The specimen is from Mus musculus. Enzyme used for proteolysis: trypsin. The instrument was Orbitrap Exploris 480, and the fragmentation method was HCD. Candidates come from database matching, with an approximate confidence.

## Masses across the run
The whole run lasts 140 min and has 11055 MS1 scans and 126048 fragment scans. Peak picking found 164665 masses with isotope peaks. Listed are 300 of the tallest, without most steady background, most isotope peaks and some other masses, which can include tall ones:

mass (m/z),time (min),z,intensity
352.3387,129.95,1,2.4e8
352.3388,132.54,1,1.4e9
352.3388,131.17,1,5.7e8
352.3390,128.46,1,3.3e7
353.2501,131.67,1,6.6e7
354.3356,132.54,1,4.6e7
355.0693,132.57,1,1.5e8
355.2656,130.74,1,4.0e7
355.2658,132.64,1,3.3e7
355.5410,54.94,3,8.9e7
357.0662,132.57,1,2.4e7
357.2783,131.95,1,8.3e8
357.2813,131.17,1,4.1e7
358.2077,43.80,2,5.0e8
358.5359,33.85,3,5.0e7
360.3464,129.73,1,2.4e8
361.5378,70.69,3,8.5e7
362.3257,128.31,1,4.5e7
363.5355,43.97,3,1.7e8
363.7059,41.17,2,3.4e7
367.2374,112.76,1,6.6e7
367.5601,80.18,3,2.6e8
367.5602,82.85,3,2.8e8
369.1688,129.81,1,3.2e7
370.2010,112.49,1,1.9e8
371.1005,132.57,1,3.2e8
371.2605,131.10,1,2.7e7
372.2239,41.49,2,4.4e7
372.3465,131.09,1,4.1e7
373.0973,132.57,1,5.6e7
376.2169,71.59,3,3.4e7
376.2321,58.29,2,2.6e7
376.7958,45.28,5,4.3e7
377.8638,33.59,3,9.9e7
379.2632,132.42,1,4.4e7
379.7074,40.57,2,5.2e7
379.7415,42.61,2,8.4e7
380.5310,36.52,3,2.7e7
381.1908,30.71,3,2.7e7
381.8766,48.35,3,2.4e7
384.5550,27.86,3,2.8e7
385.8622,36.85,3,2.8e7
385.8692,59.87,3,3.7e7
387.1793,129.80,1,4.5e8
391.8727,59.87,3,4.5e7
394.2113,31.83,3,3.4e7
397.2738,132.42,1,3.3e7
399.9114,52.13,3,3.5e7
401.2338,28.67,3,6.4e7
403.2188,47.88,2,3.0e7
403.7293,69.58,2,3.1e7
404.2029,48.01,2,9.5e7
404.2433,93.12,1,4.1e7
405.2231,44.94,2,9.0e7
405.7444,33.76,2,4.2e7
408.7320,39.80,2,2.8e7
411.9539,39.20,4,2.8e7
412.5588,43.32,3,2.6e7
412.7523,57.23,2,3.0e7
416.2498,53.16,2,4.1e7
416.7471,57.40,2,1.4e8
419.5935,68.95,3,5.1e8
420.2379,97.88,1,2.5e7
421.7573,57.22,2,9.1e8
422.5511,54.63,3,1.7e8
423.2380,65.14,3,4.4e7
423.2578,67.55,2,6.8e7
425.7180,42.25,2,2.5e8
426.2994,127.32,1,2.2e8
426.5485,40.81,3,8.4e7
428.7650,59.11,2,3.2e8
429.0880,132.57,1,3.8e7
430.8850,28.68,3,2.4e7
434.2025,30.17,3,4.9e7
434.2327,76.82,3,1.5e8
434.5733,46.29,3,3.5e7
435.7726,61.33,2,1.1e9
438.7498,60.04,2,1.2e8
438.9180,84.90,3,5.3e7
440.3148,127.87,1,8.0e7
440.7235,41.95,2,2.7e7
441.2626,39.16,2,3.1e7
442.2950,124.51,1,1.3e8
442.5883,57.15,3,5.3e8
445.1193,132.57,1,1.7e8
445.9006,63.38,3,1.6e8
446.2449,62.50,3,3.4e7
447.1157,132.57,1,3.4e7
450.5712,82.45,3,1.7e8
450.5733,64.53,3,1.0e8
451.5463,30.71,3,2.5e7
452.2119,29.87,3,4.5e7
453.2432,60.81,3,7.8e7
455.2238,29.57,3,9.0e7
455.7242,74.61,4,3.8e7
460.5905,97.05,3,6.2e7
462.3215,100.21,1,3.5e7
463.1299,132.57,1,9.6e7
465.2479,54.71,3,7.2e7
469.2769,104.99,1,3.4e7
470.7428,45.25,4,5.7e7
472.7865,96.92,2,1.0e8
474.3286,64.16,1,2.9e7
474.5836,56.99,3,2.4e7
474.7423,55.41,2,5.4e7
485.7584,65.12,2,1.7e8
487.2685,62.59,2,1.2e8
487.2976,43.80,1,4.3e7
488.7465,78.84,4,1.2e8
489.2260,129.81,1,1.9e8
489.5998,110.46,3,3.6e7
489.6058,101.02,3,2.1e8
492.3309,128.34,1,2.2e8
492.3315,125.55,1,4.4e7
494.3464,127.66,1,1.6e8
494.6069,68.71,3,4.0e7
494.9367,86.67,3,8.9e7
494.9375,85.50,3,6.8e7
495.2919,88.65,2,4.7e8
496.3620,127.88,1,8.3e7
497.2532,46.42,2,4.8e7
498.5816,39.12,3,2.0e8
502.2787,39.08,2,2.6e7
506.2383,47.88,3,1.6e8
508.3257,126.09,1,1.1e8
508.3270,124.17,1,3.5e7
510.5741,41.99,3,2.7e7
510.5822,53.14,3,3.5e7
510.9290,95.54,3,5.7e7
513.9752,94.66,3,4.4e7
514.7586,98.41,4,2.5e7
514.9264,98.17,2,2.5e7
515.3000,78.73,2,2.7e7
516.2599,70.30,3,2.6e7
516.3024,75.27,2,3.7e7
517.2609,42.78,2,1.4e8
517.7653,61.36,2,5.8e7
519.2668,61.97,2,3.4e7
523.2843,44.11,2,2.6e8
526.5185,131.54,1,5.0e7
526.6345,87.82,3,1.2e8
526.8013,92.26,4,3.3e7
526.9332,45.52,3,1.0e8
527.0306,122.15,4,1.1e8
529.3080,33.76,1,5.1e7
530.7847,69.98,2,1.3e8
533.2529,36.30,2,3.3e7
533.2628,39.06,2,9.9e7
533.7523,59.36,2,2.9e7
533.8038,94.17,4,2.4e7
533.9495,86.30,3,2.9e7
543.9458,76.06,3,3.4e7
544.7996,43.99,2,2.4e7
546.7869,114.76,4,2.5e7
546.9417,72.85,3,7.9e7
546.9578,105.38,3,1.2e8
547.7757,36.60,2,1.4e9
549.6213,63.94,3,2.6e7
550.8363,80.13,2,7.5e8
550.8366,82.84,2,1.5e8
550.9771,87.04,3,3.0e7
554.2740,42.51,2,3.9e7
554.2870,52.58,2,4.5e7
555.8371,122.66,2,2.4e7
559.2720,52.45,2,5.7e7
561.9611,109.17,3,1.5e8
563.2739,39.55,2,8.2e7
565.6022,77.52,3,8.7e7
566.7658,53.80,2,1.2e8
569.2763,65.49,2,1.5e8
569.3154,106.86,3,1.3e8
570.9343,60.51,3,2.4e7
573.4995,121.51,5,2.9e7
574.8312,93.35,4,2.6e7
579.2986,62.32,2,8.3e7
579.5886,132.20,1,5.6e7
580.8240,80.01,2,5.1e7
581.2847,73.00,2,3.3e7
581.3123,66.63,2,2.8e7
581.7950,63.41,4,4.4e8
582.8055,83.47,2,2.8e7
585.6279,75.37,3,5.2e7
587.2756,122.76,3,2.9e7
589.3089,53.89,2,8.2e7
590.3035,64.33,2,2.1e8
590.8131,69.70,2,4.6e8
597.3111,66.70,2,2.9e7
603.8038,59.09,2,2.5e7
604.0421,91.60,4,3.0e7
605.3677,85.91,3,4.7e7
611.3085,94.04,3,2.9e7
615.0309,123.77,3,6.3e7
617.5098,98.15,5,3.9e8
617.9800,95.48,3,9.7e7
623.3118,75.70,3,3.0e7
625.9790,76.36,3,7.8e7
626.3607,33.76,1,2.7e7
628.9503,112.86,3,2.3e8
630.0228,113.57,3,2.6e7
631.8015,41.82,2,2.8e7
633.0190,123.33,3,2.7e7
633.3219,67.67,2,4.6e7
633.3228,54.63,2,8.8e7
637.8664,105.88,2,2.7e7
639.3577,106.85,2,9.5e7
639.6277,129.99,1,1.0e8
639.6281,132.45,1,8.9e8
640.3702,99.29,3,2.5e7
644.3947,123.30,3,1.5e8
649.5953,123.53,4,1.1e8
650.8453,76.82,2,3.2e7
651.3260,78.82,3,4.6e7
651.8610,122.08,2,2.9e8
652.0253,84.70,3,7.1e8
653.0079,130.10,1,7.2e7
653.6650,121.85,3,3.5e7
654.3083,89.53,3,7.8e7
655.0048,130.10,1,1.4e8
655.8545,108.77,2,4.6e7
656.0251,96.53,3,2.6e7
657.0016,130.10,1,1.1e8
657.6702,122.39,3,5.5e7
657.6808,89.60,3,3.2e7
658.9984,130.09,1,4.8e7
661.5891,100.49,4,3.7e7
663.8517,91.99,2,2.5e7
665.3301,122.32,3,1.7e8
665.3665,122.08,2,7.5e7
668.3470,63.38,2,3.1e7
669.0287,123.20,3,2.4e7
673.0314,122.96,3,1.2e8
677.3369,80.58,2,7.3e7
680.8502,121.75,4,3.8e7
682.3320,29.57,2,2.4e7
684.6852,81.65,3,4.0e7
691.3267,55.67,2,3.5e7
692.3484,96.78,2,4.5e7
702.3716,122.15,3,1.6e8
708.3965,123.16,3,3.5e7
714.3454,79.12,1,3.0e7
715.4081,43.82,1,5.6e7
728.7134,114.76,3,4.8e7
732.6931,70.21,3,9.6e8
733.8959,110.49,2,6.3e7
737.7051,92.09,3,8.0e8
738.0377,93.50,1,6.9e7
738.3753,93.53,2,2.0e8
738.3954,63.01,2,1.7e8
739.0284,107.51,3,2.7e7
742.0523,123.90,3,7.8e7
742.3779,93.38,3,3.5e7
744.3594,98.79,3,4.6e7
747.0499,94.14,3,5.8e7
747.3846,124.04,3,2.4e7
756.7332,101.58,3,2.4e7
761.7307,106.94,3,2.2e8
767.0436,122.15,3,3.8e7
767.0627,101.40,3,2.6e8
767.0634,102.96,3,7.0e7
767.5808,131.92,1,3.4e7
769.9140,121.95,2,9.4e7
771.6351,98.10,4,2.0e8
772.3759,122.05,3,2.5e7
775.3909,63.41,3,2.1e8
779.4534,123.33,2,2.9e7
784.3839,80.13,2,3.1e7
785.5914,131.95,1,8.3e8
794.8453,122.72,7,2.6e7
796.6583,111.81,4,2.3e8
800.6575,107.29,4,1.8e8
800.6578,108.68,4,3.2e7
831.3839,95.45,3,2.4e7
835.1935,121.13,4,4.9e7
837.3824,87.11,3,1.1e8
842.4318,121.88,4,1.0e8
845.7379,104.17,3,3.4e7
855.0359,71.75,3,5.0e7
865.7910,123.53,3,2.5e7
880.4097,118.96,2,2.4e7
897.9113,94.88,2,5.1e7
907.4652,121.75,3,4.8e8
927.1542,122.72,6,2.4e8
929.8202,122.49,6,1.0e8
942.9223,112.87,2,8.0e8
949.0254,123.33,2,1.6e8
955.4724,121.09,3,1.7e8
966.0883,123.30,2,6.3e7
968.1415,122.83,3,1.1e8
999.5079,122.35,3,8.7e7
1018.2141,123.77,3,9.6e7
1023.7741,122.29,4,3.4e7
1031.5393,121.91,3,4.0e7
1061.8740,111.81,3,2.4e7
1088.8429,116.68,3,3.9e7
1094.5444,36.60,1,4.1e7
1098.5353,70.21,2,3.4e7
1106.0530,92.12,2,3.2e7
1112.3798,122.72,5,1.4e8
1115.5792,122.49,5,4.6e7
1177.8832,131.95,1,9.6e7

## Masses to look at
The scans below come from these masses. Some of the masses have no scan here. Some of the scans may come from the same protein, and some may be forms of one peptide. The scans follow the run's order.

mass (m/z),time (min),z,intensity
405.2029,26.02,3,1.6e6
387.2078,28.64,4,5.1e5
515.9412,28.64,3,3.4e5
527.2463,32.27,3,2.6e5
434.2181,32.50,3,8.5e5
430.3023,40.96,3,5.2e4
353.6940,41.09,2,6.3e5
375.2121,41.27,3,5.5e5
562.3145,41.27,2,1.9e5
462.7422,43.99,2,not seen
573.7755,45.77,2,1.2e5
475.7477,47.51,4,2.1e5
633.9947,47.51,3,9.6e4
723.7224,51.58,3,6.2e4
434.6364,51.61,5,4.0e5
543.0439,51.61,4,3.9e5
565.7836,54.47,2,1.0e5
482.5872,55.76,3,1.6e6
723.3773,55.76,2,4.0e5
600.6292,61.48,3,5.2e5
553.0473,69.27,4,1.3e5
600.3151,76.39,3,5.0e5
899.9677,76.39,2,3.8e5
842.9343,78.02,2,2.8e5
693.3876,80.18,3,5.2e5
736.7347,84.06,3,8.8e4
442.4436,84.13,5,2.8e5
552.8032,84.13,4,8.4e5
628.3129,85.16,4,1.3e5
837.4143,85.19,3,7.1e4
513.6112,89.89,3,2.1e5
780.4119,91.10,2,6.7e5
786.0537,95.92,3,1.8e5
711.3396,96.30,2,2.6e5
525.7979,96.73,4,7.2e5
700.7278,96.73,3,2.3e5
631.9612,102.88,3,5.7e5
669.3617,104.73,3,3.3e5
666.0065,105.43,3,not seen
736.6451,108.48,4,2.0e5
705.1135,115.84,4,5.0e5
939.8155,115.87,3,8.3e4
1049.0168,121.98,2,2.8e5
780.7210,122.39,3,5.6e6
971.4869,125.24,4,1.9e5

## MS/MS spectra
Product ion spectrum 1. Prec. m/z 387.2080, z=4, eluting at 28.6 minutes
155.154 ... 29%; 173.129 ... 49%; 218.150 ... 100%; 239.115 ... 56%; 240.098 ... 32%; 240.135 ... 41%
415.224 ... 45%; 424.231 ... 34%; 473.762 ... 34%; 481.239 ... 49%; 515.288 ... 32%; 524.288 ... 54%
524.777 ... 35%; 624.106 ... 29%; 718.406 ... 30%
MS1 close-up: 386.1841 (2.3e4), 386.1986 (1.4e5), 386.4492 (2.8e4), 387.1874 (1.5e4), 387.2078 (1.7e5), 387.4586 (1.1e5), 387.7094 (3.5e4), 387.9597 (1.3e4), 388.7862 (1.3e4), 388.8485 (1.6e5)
Candidates:
- QQLETVEKEKDAK	probable, 90%
Matched peaks: y2 218.150 | y6 718.406 | y7^2 424.231 | y8^2 473.762 | y9^2 524.288 | y7-H2O^2 415.224 | y9-H2O^2 515.288 | b2-H2O 239.115 | b2-NH3 240.098 | b4-H2O 481.239

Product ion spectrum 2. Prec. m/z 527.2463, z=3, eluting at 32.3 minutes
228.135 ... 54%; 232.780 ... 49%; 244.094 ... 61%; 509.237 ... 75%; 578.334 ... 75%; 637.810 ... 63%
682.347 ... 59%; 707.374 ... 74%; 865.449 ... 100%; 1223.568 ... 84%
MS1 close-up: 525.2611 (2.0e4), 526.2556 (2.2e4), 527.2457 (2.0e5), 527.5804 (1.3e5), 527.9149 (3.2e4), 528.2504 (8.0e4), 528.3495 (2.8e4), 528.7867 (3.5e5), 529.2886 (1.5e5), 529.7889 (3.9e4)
Candidates:
- LNEDENSAEMATKK	probable, 90%
Matched peaks: y5 578.334 | y6 707.374 | y8 865.449 | y11 1223.568 | b2 228.135 | int. NE 244.094

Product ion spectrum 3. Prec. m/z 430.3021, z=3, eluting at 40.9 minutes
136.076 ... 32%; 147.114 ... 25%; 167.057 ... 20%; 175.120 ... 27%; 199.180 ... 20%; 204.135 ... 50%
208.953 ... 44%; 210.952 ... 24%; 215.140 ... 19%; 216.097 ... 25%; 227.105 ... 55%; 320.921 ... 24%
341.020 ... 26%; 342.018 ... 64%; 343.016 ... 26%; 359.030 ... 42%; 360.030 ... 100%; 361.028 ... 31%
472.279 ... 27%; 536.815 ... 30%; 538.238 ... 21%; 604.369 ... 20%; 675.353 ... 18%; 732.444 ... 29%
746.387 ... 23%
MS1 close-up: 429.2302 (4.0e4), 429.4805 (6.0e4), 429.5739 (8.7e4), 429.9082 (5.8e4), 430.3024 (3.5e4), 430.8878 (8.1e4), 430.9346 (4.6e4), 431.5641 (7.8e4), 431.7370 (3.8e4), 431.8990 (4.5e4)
Candidates: no peptide assigned

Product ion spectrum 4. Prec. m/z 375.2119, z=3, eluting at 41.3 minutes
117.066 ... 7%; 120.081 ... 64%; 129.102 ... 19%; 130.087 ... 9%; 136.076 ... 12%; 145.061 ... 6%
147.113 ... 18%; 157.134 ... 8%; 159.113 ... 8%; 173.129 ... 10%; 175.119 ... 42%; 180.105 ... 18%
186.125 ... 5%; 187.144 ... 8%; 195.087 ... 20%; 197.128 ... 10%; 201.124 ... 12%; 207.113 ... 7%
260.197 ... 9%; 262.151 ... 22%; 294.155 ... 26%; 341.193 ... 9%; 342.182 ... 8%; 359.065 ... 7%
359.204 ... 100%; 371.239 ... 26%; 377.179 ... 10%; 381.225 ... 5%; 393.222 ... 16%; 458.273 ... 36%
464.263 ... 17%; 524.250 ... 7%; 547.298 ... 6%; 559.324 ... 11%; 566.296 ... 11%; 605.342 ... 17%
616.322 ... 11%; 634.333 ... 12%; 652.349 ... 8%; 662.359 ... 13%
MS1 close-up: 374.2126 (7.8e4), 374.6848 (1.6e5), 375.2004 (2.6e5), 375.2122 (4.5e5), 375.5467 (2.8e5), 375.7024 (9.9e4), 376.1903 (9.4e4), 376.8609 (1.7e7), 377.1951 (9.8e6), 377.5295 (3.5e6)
Candidates:
- GHVVATSLPSR	secure, 99%
Matched peaks: y1 175.119 | y2 262.151 | y3 359.204 | y3^2 180.105 | y5 559.324 | b2 195.087 | b3 294.155 | b4 393.222 | b5 464.263 | b7 652.349 | y3-H2O 341.193 | y3-NH3 342.182 | b6-H2O 547.298 | b7-H2O 634.333 | int. SL-CO 173.129 | int. SL 201.124

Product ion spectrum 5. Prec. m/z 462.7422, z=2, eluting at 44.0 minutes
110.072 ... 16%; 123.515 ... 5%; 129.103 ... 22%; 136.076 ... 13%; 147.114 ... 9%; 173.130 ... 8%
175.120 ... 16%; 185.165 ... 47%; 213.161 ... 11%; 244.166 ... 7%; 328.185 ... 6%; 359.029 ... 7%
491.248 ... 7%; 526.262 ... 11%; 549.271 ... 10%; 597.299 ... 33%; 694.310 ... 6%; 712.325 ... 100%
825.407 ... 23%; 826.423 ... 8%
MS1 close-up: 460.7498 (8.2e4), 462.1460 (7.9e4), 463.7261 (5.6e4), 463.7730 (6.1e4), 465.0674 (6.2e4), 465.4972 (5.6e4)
Candidates:
- VLDATSYR	secure, 99%
Matched peaks: y1 175.120 | y4 526.262 | y5 597.299 | y6 712.325 | y7 825.407 | b2 213.161 | b3 328.185 | y6-H2O 694.310 | a2 185.165 | imm. Y 136.076

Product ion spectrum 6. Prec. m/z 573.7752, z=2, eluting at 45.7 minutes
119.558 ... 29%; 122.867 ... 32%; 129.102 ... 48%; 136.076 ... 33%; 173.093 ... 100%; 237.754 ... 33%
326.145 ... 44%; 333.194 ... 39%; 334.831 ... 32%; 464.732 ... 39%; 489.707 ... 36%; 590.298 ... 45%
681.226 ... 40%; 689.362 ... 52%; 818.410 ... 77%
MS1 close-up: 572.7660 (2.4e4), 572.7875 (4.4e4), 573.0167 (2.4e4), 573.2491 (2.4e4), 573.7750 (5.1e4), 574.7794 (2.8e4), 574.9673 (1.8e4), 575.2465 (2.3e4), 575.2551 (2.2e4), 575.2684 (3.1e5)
Candidates:
- AEQEVEQWK	secure, 99%
Matched peaks: y2 333.194 | y4 590.298 | y5 689.362 | y6 818.410 | y1-H2O 129.102 | y7-H2O^2 464.732 | a2 173.093

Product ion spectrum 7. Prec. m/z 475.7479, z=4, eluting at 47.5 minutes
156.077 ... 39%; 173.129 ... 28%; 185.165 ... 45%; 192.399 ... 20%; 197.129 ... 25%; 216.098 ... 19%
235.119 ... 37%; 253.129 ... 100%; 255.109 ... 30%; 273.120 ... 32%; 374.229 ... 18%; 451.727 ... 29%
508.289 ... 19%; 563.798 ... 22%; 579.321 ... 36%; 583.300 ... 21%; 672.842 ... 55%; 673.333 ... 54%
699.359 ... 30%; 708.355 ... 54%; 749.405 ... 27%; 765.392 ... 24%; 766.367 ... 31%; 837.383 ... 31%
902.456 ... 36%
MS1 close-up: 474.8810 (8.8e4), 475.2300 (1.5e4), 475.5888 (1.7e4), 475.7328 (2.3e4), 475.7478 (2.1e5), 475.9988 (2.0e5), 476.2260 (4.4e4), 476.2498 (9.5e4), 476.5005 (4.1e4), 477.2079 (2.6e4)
Candidates:
- GSQLVASNQLHDAPTKPH	probable, 90%
Matched peaks: y1 156.077 | y2 253.129 | y5 579.321 | y7 765.392 | y8 902.456 | y8^2 451.727 | y12^2 672.842 | y13^2 708.355 | b3 273.120 | y2-H2O 235.119 | y13-H2O^2 699.359 | b3-H2O 255.109 | int. SQ 216.098

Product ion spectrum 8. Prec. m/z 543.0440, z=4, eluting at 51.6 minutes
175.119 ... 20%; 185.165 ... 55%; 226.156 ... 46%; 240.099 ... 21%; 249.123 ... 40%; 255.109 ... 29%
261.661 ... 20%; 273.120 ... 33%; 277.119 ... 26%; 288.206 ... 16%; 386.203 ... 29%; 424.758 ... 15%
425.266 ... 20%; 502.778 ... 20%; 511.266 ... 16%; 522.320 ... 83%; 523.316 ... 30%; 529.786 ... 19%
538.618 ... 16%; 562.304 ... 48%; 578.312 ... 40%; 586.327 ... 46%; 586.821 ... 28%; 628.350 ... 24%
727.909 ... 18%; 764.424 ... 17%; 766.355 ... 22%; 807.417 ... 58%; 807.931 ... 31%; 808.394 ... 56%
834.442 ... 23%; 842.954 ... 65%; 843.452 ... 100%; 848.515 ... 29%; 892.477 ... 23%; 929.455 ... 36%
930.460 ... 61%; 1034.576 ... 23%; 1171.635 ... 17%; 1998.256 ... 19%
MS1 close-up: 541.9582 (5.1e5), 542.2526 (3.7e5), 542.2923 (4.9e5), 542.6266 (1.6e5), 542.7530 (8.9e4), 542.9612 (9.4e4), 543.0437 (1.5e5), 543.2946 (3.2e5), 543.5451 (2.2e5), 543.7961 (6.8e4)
Against scan 7, the neutral mass is about 269.18 Da heavier. The peaks in common include that scan's b3. Shifted by that mass: that scan's y1 to 425.266 (y3 here), y2 to 522.320 (y4 here), y5 to 848.515 (y7 here), y7 to 1034.576 (y9 here), y8 to 1171.635 (y10 here).
Candidates:
- GSQLVASNQLHDAPTKPHIR	secure, 99%
Matched peaks: y1 175.119 | y2 288.206 | y3 425.266 | y4 522.320 | y4^2 261.661 | y7 848.515 | y7^2 424.758 | y9 1034.576 | y10 1171.635 | y10^2 586.327 | y14^2 807.417 | y14^3 538.618 | y15^2 842.954 | y15^3 562.304 | y16^2 892.477 | b3 273.120 | b4 386.203 | y15-NH3^2 834.442 | b3-H2O 255.109 | int. KP 226.156 | y15^2 13C 843.452

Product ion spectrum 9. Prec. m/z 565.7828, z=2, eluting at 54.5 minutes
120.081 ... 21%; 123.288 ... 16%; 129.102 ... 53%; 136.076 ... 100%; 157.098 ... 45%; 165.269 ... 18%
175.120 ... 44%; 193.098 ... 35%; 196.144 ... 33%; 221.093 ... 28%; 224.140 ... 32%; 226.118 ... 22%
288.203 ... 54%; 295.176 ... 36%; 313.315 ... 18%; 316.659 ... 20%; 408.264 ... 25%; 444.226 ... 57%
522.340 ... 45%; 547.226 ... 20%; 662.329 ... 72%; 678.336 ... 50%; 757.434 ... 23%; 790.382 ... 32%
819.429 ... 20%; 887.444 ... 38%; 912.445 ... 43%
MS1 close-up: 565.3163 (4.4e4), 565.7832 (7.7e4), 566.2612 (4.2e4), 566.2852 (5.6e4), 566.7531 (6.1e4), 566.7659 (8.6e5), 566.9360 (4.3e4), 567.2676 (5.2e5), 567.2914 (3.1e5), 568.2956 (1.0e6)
Candidates:
- GVSPQGAIMDR	secure, 99%
Matched peaks: y1 175.120 | y6 662.329 | y7 790.382 | y8 887.444 | y8^2 444.226 | b2 157.098 | b3-H2O 226.118 | a2 129.102

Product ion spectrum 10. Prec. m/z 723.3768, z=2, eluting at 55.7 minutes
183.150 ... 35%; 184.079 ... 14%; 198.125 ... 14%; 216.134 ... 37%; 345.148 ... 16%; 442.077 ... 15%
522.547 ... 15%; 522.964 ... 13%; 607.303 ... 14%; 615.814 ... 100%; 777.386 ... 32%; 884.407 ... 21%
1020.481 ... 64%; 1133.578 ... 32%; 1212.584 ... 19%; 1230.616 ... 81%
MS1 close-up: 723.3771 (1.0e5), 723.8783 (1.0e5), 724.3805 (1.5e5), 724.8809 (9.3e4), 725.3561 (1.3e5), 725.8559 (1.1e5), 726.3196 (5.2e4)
Candidates:
- SKPLDQSVEDLSK	probable, 90%
Matched peaks: y9 1020.481 | y10 1133.578 | y11 1230.616 | y11^2 615.814 | b2 216.134 | y11-NH3^2 607.303 | b2-H2O 198.125

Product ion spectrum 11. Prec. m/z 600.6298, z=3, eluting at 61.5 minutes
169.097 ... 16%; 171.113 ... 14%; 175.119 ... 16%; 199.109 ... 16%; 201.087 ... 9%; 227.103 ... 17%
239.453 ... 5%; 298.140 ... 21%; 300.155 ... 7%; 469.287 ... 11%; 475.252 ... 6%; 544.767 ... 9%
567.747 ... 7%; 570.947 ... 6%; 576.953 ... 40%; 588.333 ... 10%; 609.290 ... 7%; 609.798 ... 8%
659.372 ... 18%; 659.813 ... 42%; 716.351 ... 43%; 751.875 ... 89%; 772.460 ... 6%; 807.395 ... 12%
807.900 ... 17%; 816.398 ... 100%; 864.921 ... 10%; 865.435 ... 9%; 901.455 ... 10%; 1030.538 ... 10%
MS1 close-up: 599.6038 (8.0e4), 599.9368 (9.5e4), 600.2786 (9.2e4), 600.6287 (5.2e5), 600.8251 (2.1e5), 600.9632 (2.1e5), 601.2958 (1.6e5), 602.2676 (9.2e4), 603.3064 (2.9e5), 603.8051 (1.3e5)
Candidates:
- APEALTEEEQEELRR	secure, 99%
Matched peaks: y1 175.119 | y8^2 544.767 | y9^2 609.290 | y10^2 659.813 | y11^2 716.351 | y12^2 751.875 | y13^2 816.398 | y14^2 864.921 | y14^3 576.953 | b2 169.097 | b3 298.140 | y13-H2O^2 807.395 | int. PE-CO 199.109 | int. EA 201.087 | int. PE 227.103 | y13-H2O^2 13C 807.900

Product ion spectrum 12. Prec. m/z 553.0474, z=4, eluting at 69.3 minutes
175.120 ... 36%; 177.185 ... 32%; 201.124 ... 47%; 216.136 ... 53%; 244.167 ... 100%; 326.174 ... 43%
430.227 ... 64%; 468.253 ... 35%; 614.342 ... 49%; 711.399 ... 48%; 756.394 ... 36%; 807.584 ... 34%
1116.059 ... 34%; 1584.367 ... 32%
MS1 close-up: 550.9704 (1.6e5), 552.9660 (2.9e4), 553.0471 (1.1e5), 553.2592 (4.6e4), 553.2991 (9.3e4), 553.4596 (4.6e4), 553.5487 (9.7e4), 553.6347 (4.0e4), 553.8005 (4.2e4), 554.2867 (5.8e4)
Candidates:
- SKPLDQSVEDLSKAPPSSVPK	probable, 90%
Matched peaks: y2 244.167 | y6 614.342 | y7 711.399 | b2 216.136 | b7 756.394 | b6-H2O^2 326.174 | int. LS 201.124

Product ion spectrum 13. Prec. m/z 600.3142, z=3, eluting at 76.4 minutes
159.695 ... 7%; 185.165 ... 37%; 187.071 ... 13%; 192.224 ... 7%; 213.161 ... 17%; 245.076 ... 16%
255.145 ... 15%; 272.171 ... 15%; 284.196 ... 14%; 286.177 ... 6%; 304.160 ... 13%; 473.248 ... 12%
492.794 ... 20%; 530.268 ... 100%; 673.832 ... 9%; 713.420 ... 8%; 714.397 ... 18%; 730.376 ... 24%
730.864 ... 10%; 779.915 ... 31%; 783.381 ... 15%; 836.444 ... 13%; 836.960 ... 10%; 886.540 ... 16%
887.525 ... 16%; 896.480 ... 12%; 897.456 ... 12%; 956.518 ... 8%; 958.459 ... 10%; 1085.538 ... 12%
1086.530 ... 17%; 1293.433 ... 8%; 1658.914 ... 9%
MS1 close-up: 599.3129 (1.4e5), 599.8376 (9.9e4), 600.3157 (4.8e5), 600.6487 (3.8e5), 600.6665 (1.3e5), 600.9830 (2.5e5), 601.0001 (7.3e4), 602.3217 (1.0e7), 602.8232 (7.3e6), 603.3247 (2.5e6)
Candidates:
- LVASTLQGADELAGSNPR	secure, 99%
Matched peaks: y2 272.171 | y4 473.248 | y5 530.268 | y7 714.397 | y9 958.459 | y11 1086.530 | b2 213.161 | b3 284.196 | b7 713.420 | b10 956.518 | b11 1085.538 | y2-NH3 255.145 | a2 185.165 | int. AD 187.071 | int. DE 245.076

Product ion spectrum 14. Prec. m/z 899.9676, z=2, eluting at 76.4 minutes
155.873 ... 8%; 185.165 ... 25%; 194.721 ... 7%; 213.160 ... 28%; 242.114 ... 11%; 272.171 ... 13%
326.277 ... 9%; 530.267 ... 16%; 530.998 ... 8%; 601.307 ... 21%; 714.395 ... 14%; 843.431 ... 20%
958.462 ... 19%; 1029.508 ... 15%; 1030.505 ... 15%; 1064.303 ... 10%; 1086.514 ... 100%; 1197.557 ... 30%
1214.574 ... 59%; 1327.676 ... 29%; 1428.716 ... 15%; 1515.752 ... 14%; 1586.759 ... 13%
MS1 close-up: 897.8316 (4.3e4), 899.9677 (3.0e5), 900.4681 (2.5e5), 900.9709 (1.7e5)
The same neutral mass as scan 13, in a different charge state and at about the same time. Shared peaks include scan 13's b2, y2, y5, y7, y9 and y11.
Candidates:
- LVASTLQGADELAGSNPR	secure, 99%
Matched peaks: y2 272.171 | y5 530.267 | y6 601.307 | y7 714.395 | y8 843.431 | y9 958.462 | y10 1029.508 | y11 1086.514 | y12 1214.574 | y13 1327.676 | y14 1428.716 | y15 1515.752 | y16 1586.759 | b2 213.160 | y12-NH3 1197.557 | a2 185.165 | y10 13C 1030.505

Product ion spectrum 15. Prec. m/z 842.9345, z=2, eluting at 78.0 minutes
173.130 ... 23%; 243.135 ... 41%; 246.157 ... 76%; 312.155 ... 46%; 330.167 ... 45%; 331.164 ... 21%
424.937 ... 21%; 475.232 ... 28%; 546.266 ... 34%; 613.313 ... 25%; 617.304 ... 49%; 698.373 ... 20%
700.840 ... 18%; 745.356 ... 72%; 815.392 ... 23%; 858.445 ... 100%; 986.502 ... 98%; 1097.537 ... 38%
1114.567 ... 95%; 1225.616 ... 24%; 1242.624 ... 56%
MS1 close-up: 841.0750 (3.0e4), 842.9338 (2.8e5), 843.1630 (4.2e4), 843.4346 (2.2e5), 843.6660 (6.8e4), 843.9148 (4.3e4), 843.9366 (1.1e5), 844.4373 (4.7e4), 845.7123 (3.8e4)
Candidates:
- LESLQQQLQAANDAR	secure, 99%
Matched peaks: y2 246.157 | y4 475.232 | y5 546.266 | y6 617.304 | y7 745.356 | y8 858.445 | y9 986.502 | y10 1114.567 | y11 1242.624 | b2 243.135 | b3 330.167 | y10-NH3 1097.537 | b3-H2O 312.155

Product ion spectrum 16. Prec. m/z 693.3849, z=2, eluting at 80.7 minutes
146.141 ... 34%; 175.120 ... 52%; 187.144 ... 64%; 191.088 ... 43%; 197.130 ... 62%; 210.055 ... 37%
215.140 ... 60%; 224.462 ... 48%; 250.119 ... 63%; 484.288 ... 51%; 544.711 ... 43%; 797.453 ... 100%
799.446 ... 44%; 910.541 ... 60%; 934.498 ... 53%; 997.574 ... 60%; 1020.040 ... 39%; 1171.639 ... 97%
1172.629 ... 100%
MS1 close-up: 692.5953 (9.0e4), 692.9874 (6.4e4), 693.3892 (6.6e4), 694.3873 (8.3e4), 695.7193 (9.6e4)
Candidates:
- LTSSSIEALSHLK	probable, 90%
Matched peaks: y4 484.288 | y7 797.453 | y8 910.541 | y9 997.574 | y11 1171.639 | b2 215.140 | b2-H2O 197.130 | a2 187.144

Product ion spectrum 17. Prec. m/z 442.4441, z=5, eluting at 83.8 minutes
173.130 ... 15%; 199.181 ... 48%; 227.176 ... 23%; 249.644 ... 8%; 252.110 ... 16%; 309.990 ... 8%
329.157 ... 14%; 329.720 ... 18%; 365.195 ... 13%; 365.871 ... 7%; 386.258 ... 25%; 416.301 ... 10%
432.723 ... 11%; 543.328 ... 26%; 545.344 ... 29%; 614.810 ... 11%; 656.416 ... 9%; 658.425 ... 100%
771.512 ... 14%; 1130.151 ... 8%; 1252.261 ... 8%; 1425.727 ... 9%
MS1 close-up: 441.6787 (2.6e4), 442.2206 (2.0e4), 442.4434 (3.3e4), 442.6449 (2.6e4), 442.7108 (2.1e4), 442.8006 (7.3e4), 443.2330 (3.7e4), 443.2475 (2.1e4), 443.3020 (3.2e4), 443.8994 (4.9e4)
Candidates:
- NHILLEDAHASTLHLPAVTR	uncertain, 60%
Matched peaks: y5 543.328 | y6 656.416 | b2 252.110 | b3 365.195

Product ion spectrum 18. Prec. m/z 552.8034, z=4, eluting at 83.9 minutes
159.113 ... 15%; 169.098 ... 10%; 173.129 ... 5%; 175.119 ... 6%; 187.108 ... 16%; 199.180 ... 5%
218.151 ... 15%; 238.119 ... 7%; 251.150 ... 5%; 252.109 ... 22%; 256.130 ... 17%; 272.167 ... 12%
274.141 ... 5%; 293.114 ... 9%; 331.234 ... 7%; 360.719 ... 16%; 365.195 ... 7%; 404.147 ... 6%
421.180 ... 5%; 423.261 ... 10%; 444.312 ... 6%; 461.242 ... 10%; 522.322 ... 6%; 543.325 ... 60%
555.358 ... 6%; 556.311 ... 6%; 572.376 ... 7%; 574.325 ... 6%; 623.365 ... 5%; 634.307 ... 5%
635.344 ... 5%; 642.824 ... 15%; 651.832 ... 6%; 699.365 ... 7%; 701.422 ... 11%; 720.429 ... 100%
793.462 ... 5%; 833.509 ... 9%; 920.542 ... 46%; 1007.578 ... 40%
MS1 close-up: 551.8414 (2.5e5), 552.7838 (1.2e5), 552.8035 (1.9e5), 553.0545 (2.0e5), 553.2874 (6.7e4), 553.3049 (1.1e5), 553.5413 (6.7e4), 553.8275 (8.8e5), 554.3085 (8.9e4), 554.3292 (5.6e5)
Candidates:
- NHILLEDAHASTLHLPAVTR	probable, 90%
Matched peaks: y1 175.119 | y5 543.325 | y5^2 272.167 | y7 793.462 | b2 252.109 | b3 365.195 | b12^2 651.832 | b12-H2O^2 642.824 | b13-H2O^2 699.365

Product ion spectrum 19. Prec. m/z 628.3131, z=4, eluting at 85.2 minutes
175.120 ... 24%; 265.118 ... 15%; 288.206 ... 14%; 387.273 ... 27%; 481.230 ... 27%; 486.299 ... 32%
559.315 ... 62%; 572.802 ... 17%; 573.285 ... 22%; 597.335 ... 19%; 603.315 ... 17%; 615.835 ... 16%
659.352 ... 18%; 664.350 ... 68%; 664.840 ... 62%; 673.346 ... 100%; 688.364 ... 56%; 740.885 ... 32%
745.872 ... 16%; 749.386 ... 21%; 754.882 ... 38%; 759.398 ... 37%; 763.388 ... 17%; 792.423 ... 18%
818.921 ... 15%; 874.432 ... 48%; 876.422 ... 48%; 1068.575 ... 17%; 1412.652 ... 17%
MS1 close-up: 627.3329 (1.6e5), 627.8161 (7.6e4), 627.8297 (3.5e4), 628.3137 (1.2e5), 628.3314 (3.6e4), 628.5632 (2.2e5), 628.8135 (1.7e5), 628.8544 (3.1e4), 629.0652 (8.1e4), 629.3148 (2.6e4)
Candidates:
- REFQREDIALSYQDAEGDLVR	secure, 99%
Matched peaks: y1 175.120 | y3 387.273 | y5 559.315 | y6 688.364 | y7 759.398 | y8 874.432 | b7^2 481.230 | b9^2 573.285 | b11^2 673.346 | b12^2 754.882 | b13^2 818.921 | b14^2 876.422 | b11-H2O^2 664.350 | b11-NH3^2 664.840 | b12-H2O^2 745.872

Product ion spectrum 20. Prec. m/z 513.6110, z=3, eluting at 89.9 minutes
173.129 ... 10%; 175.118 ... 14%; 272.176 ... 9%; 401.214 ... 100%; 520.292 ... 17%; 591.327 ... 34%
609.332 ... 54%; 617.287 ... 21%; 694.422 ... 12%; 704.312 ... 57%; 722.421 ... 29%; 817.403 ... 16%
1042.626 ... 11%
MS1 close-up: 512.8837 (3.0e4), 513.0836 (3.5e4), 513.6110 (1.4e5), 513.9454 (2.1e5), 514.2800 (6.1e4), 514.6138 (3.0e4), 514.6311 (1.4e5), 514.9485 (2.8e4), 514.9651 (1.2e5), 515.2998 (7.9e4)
Candidates:
- HVTLSALLSTDPER	probable, 90%
Matched peaks: y1 175.118 | y3 401.214 | y5 617.287 | y6 704.312 | y7 817.403 | b6 609.332 | b7 722.421 | b5-H2O 520.292 | b6-H2O 591.327 | a7 694.422

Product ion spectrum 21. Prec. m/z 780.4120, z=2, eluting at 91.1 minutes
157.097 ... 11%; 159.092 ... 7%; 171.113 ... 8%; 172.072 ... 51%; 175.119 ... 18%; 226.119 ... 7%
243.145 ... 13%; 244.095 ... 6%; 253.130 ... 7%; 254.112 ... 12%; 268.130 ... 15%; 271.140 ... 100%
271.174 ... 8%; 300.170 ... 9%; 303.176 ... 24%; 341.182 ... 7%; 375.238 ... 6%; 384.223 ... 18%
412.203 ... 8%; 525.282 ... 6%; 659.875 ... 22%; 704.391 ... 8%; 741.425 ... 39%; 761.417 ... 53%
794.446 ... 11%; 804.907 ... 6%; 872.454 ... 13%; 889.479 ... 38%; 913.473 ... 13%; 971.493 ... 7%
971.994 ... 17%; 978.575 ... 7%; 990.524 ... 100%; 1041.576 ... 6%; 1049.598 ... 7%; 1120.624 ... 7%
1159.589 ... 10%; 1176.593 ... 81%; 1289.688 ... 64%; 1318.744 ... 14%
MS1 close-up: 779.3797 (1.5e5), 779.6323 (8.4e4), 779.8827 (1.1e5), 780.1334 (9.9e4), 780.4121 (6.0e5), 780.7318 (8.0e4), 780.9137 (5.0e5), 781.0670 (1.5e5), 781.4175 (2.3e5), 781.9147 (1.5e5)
Candidates:
- NGVLWTQGSLETVR	secure, 99%
Matched peaks: y1 175.119 | y3 375.238 | y6 704.391 | y7 761.417 | y8 889.479 | y9 990.524 | y10 1176.593 | y11 1289.688 | b2 172.072 | b3 271.140 | b4 384.223 | y8-NH3 872.454 | y10-NH3 1159.589 | b3-H2O 253.130 | b3-NH3 254.112 | a3 243.145 | int. GV 157.097 | int. LW 300.170 | imm. W 159.092

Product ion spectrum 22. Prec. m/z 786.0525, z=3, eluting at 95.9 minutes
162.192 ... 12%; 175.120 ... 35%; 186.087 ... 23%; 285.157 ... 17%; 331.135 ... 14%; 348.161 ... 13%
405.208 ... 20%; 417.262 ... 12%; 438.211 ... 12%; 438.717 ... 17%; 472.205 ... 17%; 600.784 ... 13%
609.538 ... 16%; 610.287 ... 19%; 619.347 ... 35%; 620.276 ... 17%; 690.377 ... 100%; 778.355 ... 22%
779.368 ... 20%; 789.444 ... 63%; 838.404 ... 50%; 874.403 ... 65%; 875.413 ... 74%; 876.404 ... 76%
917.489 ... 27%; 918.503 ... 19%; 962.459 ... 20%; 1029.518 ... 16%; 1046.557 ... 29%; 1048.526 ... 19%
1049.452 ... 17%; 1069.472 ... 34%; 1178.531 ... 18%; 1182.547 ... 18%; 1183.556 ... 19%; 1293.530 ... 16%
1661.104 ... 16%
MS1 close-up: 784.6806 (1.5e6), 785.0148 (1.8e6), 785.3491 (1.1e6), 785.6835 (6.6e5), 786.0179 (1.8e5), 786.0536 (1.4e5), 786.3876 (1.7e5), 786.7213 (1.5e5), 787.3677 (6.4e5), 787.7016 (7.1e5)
Candidates:
- NAVLEHM[Oxidation]EELQEQVATLTER	secure, 99%
Matched peaks: y1 175.120 | y3 405.208 | y5 619.347 | y6 690.377 | y7 789.444 | y8 917.489 | y9 1046.557 | b2 186.087 | b3 285.157 | b9 1069.472 | b10 1182.547 | y9-NH3 1029.518 | y14-NH3^2 838.404 | b10 13C 1183.556

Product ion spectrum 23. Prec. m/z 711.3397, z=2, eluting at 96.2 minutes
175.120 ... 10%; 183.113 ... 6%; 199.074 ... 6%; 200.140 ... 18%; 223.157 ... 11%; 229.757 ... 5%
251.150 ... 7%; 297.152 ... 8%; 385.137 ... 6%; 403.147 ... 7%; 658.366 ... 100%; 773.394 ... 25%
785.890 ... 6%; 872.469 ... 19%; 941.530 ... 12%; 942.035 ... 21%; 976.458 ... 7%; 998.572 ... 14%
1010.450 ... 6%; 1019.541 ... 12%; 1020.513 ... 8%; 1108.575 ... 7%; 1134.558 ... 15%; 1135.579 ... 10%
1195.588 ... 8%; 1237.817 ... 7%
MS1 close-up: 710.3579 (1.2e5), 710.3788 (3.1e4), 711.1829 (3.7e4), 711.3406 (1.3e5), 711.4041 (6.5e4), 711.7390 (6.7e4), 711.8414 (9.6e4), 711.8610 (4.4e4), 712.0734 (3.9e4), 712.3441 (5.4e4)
Candidates:
- ASEDFVDPWTVR	secure, 99%
Matched peaks: y1 175.120 | y5 658.366 | y6 773.394 | y7 872.469 | y8 1019.541 | y9 1134.558 | b4 403.147 | b4-H2O 385.137

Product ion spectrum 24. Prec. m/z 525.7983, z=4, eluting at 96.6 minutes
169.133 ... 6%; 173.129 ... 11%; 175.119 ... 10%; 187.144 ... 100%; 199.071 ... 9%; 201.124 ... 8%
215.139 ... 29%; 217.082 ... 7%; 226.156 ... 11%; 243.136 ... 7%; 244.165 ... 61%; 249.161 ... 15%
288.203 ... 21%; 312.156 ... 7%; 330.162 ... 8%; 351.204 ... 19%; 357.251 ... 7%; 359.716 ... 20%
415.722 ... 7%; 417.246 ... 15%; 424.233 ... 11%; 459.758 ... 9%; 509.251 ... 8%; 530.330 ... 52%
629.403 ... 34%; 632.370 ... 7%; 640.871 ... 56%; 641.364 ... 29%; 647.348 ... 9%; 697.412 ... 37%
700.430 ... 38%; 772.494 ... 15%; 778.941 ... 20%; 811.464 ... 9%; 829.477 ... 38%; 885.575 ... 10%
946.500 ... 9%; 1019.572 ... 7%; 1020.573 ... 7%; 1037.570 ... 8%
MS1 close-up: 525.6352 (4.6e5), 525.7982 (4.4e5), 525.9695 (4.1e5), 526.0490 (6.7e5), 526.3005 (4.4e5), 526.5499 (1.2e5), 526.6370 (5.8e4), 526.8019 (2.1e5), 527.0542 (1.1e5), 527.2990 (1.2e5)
Candidates:
- TLESLYLGSNHISSIKLPK	probable, 90%
Matched peaks: y2 244.165 | y3 357.251 | y7 772.494 | y8 885.575 | y12^2 640.871 | y13^2 697.412 | y14^2 778.941 | b2 215.139 | y2-H2O 226.156 | a2 187.144 | int. SL-CO 173.129 | int. ES-H2O 199.071 | int. SL 201.124 | int. ES 217.082 | int. LE 243.136
Likely also present: KGGKEFVEAVLELR (3+, m/z 525.63): y1 175.119 | y2 288.203 | y3 417.246 | y4 530.330 | y5 629.403 | b6 647.348 | y7 829.477 | b9 946.500

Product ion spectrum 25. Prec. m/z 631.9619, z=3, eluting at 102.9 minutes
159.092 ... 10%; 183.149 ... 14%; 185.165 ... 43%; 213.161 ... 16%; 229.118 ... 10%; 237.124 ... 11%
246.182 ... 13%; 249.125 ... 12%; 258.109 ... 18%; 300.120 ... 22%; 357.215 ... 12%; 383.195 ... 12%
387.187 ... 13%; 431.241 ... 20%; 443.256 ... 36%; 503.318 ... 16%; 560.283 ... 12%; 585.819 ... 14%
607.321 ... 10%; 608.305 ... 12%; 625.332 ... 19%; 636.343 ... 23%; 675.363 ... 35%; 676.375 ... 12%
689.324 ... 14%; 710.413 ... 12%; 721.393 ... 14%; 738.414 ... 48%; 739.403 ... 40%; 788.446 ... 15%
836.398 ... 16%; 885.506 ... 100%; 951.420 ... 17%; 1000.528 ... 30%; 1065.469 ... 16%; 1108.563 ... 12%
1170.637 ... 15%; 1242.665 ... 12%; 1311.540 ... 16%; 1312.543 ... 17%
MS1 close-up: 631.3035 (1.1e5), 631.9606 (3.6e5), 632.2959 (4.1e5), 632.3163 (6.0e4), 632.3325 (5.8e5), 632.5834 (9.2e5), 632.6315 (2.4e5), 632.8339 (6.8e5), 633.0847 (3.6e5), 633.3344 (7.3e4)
Candidates:
- VLQELDMNDFEEHFK	secure, 99%
Matched peaks: y3 431.241 | y4 560.283 | y5 689.324 | y6 836.398 | y7 951.420 | y8 1065.469 | y10 1311.540 | b2 213.161 | a2 185.165 | y10 13C 1312.543

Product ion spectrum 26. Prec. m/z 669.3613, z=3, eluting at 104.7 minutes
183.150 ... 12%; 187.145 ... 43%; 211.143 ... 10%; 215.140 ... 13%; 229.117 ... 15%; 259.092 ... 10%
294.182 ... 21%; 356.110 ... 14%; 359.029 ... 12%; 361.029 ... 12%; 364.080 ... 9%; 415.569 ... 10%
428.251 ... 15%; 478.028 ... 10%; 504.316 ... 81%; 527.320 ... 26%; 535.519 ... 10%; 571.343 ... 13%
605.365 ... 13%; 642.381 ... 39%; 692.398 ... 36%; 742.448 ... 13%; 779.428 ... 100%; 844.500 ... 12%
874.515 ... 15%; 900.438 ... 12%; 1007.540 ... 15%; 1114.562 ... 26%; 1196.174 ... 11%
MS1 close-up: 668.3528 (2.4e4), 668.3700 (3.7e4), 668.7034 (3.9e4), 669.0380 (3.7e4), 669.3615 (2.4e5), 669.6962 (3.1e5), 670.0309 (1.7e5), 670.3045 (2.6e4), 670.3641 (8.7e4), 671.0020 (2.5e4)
Candidates:
- TIKDIAVEEDLSSTPLFK	secure, 99%
Matched peaks: y2 294.182 | y4 504.316 | y5 605.365 | y6 692.398 | y7 779.428 | y9 1007.540 | b2 215.140 | b5 571.343 | b6 642.381 | b10 1114.562 | a2 187.145 | int. PL-CO 183.150 | int. PL 211.143 | int. DI 229.117 | int. EE 259.092 | int. KDIA 428.251

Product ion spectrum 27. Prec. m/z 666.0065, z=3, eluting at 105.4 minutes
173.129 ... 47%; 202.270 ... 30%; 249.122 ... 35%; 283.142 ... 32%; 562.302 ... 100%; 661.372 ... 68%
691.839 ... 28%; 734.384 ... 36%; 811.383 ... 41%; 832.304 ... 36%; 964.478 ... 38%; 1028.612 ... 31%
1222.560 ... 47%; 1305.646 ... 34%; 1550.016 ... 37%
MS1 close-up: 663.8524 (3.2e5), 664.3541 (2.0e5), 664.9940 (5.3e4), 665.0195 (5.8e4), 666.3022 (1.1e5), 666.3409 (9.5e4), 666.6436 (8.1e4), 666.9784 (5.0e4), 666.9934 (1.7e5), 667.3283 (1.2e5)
Candidates:
- FRSETITEEELVGLMNK	probable, 90%
Matched peaks: y5 562.302 | y6 661.372 | b6 734.384 | b8 964.478 | b10 1222.560

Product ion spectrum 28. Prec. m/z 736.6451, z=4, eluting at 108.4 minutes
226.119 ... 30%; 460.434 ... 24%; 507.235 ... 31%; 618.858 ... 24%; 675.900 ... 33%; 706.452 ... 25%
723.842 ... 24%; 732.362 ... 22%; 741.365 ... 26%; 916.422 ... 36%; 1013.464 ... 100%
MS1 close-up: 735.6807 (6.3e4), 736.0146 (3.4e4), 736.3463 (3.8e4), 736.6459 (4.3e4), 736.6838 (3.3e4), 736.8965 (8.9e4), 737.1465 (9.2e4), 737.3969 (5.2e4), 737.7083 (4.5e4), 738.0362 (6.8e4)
Candidates:
- ILRGPGDVVSIEILPGAAATPSGDDAQAPR	uncertain, 60%
Matched peaks: y9 916.422 | y10 1013.464 | y10^2 507.235 | y16^2 741.365 | b12^2 618.858 | y16-H2O^2 732.362 | int. PGA 226.119

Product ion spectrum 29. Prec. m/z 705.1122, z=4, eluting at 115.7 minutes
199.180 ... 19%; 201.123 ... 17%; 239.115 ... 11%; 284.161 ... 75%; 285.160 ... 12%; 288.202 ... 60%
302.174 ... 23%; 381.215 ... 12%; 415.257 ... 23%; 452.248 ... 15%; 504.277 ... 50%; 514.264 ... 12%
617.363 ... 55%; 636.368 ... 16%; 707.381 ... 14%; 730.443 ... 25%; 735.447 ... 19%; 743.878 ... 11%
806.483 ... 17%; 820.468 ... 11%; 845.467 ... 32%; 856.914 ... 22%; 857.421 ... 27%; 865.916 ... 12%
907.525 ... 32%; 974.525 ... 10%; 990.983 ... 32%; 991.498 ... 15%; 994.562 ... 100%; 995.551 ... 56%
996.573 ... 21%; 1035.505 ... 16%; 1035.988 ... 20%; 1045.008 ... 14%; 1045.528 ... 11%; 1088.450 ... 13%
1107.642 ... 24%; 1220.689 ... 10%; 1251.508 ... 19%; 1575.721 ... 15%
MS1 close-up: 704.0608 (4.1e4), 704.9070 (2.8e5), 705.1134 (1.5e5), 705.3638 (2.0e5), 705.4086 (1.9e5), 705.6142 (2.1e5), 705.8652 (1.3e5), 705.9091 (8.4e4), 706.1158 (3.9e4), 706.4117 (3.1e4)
Candidates:
- QQKEPLIYESDRDGAIEDIITDLR	probable, 90%
Matched peaks: y2 288.202 | y4 504.277 | y5 617.363 | y6 730.443 | y7 845.467 | y8 974.525 | y17^2 990.983 | b4 514.264 | b15^2 865.916 | b2-H2O 239.115 | b6-NH3 707.381 | b7-NH3 820.468 | b15-H2O^2 856.914 | b15-NH3^2 857.421 | b18-H2O^2 1035.505 | b18-NH3^2 1035.988

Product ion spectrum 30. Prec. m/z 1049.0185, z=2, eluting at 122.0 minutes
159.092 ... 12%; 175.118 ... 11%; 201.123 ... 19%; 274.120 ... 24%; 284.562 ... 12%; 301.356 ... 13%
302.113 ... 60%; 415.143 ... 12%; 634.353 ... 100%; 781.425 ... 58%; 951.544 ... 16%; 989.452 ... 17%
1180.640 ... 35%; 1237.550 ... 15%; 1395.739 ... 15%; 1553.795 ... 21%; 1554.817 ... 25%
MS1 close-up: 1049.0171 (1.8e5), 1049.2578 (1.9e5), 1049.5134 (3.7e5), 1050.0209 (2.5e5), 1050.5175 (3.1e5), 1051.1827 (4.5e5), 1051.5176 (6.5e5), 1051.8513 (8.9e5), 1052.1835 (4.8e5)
Candidates:
- DWLEGTSQGATGIFPGSFVK	probable, 90%
Matched peaks: y6 634.353 | y7 781.425 | y9 951.544 | y12 1180.640 | y14 1395.739 | y16 1553.795 | b2 302.113 | a2 274.120 | imm. W 159.092

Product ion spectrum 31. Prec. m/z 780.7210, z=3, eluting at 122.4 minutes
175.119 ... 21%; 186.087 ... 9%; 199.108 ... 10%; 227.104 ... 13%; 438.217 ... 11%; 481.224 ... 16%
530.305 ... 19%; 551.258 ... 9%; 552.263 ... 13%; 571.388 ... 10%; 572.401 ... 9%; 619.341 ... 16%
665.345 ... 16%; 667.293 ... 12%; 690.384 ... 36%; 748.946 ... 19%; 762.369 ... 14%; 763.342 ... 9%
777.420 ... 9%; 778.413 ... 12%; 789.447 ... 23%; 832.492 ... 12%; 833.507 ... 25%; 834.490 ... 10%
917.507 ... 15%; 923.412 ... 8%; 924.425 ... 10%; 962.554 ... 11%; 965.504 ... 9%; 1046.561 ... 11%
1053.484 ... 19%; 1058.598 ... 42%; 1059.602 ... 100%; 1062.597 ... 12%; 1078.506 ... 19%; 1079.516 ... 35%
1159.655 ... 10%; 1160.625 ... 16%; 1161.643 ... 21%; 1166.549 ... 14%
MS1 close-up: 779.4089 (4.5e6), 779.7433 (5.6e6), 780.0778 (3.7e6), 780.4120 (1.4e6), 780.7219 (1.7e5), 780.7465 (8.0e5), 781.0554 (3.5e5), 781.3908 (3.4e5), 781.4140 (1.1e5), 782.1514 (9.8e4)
Compared with scan 22, this peptide measures about 15.99 Da lighter. Recurring here: scan 22's b2, y1, y5, y6, y7, y8 and y9. Shifted by that mass: scan 22's b9 to 1053.484, b10 to 1166.549.
Candidates:
- NAVLEHMEELQEQVATLTER	secure, 99%
Matched peaks: y1 175.119 | y5 619.341 | y6 690.384 | y7 789.447 | y8 917.507 | y9 1046.561 | b2 186.087 | b8 924.425 | b9 1053.484 | b10 1166.549
Likely also present: GVLKDYTGEDVTPENFLAVLR (3+, m/z 779.41): b7 777.420 | y9 1058.598 | b10 1078.506 | y10 1159.655

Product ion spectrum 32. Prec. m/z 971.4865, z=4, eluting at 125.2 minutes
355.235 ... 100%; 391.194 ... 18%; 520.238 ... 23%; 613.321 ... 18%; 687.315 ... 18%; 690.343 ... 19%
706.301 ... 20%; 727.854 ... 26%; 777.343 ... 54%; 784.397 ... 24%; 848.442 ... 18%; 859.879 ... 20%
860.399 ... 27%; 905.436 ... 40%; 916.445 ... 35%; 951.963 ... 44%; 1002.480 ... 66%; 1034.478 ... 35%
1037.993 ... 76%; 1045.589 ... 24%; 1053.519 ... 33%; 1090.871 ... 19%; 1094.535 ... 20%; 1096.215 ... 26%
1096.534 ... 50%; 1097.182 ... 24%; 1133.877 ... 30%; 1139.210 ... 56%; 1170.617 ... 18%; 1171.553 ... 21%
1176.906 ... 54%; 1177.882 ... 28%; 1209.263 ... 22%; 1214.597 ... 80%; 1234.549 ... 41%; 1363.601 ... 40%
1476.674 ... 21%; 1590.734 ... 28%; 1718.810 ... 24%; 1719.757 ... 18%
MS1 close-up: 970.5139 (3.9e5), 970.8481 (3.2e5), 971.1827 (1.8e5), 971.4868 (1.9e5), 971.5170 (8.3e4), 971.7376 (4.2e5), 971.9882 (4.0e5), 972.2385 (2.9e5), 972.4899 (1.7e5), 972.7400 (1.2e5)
Candidates:
- IQLLEEELDRAQEQLATALQNLEEAEKAADESER	secure, 99%
Matched peaks: y3 391.194 | y4 520.238 | y6 706.301 | y7 777.343 | y8 905.436 | y9 1034.478 | y11 1234.549 | y12 1363.601 | y13 1476.674 | y14 1590.734 | y15 1718.810 | y15^2 859.879 | y16^2 916.445 | y17^2 951.963 | y18^2 1002.480 | y19^2 1037.993 | y20^2 1094.535 | y29^3 1096.215 | y30^3 1139.210 | y31^3 1176.906 | y32^3 1214.597 | b3 355.235 | b13^2 784.397 | b14^2 848.442

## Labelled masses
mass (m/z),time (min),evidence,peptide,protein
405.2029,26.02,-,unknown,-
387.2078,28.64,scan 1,QQLETVEKEKDAK,Numa1
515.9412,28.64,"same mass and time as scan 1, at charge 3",QQLETVEKEKDAK,Numa1
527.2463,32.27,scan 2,LNEDENSAEMATKK,Siglec1
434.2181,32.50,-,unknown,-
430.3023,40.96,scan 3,unknown,-
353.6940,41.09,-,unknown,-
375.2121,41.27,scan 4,GHVVATSLPSR,Siglec1
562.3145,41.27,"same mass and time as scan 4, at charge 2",GHVVATSLPSR,Siglec1
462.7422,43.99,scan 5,VLDATSYR,Siglec1
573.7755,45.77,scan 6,AEQEVEQWK,Fmnl1
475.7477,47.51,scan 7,GSQLVASNQLHDAPTKPH,Siglec1
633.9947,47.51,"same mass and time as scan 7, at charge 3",GSQLVASNQLHDAPTKPH,Siglec1
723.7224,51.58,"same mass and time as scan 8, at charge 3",GSQLVASNQLHDAPTKPHIR,Siglec1
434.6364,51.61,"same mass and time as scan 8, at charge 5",GSQLVASNQLHDAPTKPHIR,Siglec1
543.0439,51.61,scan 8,GSQLVASNQLHDAPTKPHIR,Siglec1
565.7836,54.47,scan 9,GVSPQGAIMDR,Ncf4
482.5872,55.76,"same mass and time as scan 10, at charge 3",SKPLDQSVEDLSK,Fmnl1
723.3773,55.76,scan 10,SKPLDQSVEDLSK,Fmnl1
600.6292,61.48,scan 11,APEALTEEEQEELRR,Tpd52
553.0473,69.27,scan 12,SKPLDQSVEDLSKAPPSSVPK,Fmnl1
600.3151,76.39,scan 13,LVASTLQGADELAGSNPR,Siglec1
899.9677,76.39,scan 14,LVASTLQGADELAGSNPR,Siglec1
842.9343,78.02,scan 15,LESLQQQLQAANDAR,Numa1
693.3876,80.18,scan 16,LTSSSIEALSHLK,Cd180
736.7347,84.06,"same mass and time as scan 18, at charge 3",NHILLEDAHASTLHLPAVTR,Siglec1
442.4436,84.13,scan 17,NHILLEDAHASTLHLPAVTR (uncertain),"Siglec1, if the peptide is right"
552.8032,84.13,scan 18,NHILLEDAHASTLHLPAVTR,Siglec1
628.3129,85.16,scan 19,REFQREDIALSYQDAEGDLVR,Ncf4
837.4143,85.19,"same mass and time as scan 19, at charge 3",REFQREDIALSYQDAEGDLVR,Ncf4
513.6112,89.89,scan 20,HVTLSALLSTDPER,Siglec1
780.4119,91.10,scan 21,NGVLWTQGSLETVR,Siglec1
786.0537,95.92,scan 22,NAVLEHM[Oxidation]EELQEQVATLTER,Fmnl1
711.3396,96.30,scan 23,ASEDFVDPWTVR,Wars1
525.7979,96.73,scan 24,TLESLYLGSNHISSIKLPK,Cd180
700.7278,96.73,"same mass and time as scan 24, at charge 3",TLESLYLGSNHISSIKLPK,Cd180
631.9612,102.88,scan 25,VLQELDMNDFEEHFK,Fmnl1
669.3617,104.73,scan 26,TIKDIAVEEDLSSTPLFK,Ncf4
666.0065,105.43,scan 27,FRSETITEEELVGLMNK,Cbr1
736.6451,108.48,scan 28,ILRGPGDVVSIEILPGAAATPSGDDAQAPR (uncertain),"Fmnl1, if the peptide is right"
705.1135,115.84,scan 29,QQKEPLIYESDRDGAIEDIITDLR,Fmnl1
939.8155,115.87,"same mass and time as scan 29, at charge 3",QQKEPLIYESDRDGAIEDIITDLR,Fmnl1
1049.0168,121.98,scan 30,DWLEGTSQGATGIFPGSFVK,Ncf4
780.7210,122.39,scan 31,NAVLEHMEELQEQVATLTER,Fmnl1
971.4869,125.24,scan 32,IQLLEEELDRAQEQLATALQNLEEAEKAADESER,Tpm4

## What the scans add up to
- Scans 1 and 15: 2 peptides of Nuclear mitotic apparatus protein 1 (Numa1, E9Q7G0). These scans cover residues 598-625 of its 2094 residues.
- Scans 2, 4, 5, 7, 8, 13, 14, 18, 20 and 21: 9 peptides of Sialoadhesin (Siglec1, Q62230). These scans cover residues 364-383, 641-651, 743-756, 982-995, 1019-1036, 1137-1144, 1567-1586 and 1671-1684 of its 1695 residues. Scan 17 may belong here too.
- Scans 6, 10, 12, 22, 25, 29 and 31: 6 peptides of Formin-like protein 1 (Fmnl1, Q9JL26). These scans cover residues 178-198, 394-413, 663-677, 995-1003 and 1040-1063 of its 1094 residues. Scan 28 may belong here too.
- Scans 9, 19, 26 and 30: 4 peptides of Neutrophil cytosol factor 4 (Ncf4, P97369). These scans cover residues 159-169, 206-225, 251-268 and 276-296 of its 339 residues.
- Scans 16 and 24: 2 peptides of CD180 antigen (Cd180, Q62192). These scans cover residues 150-168 and 532-544 of its 661 residues.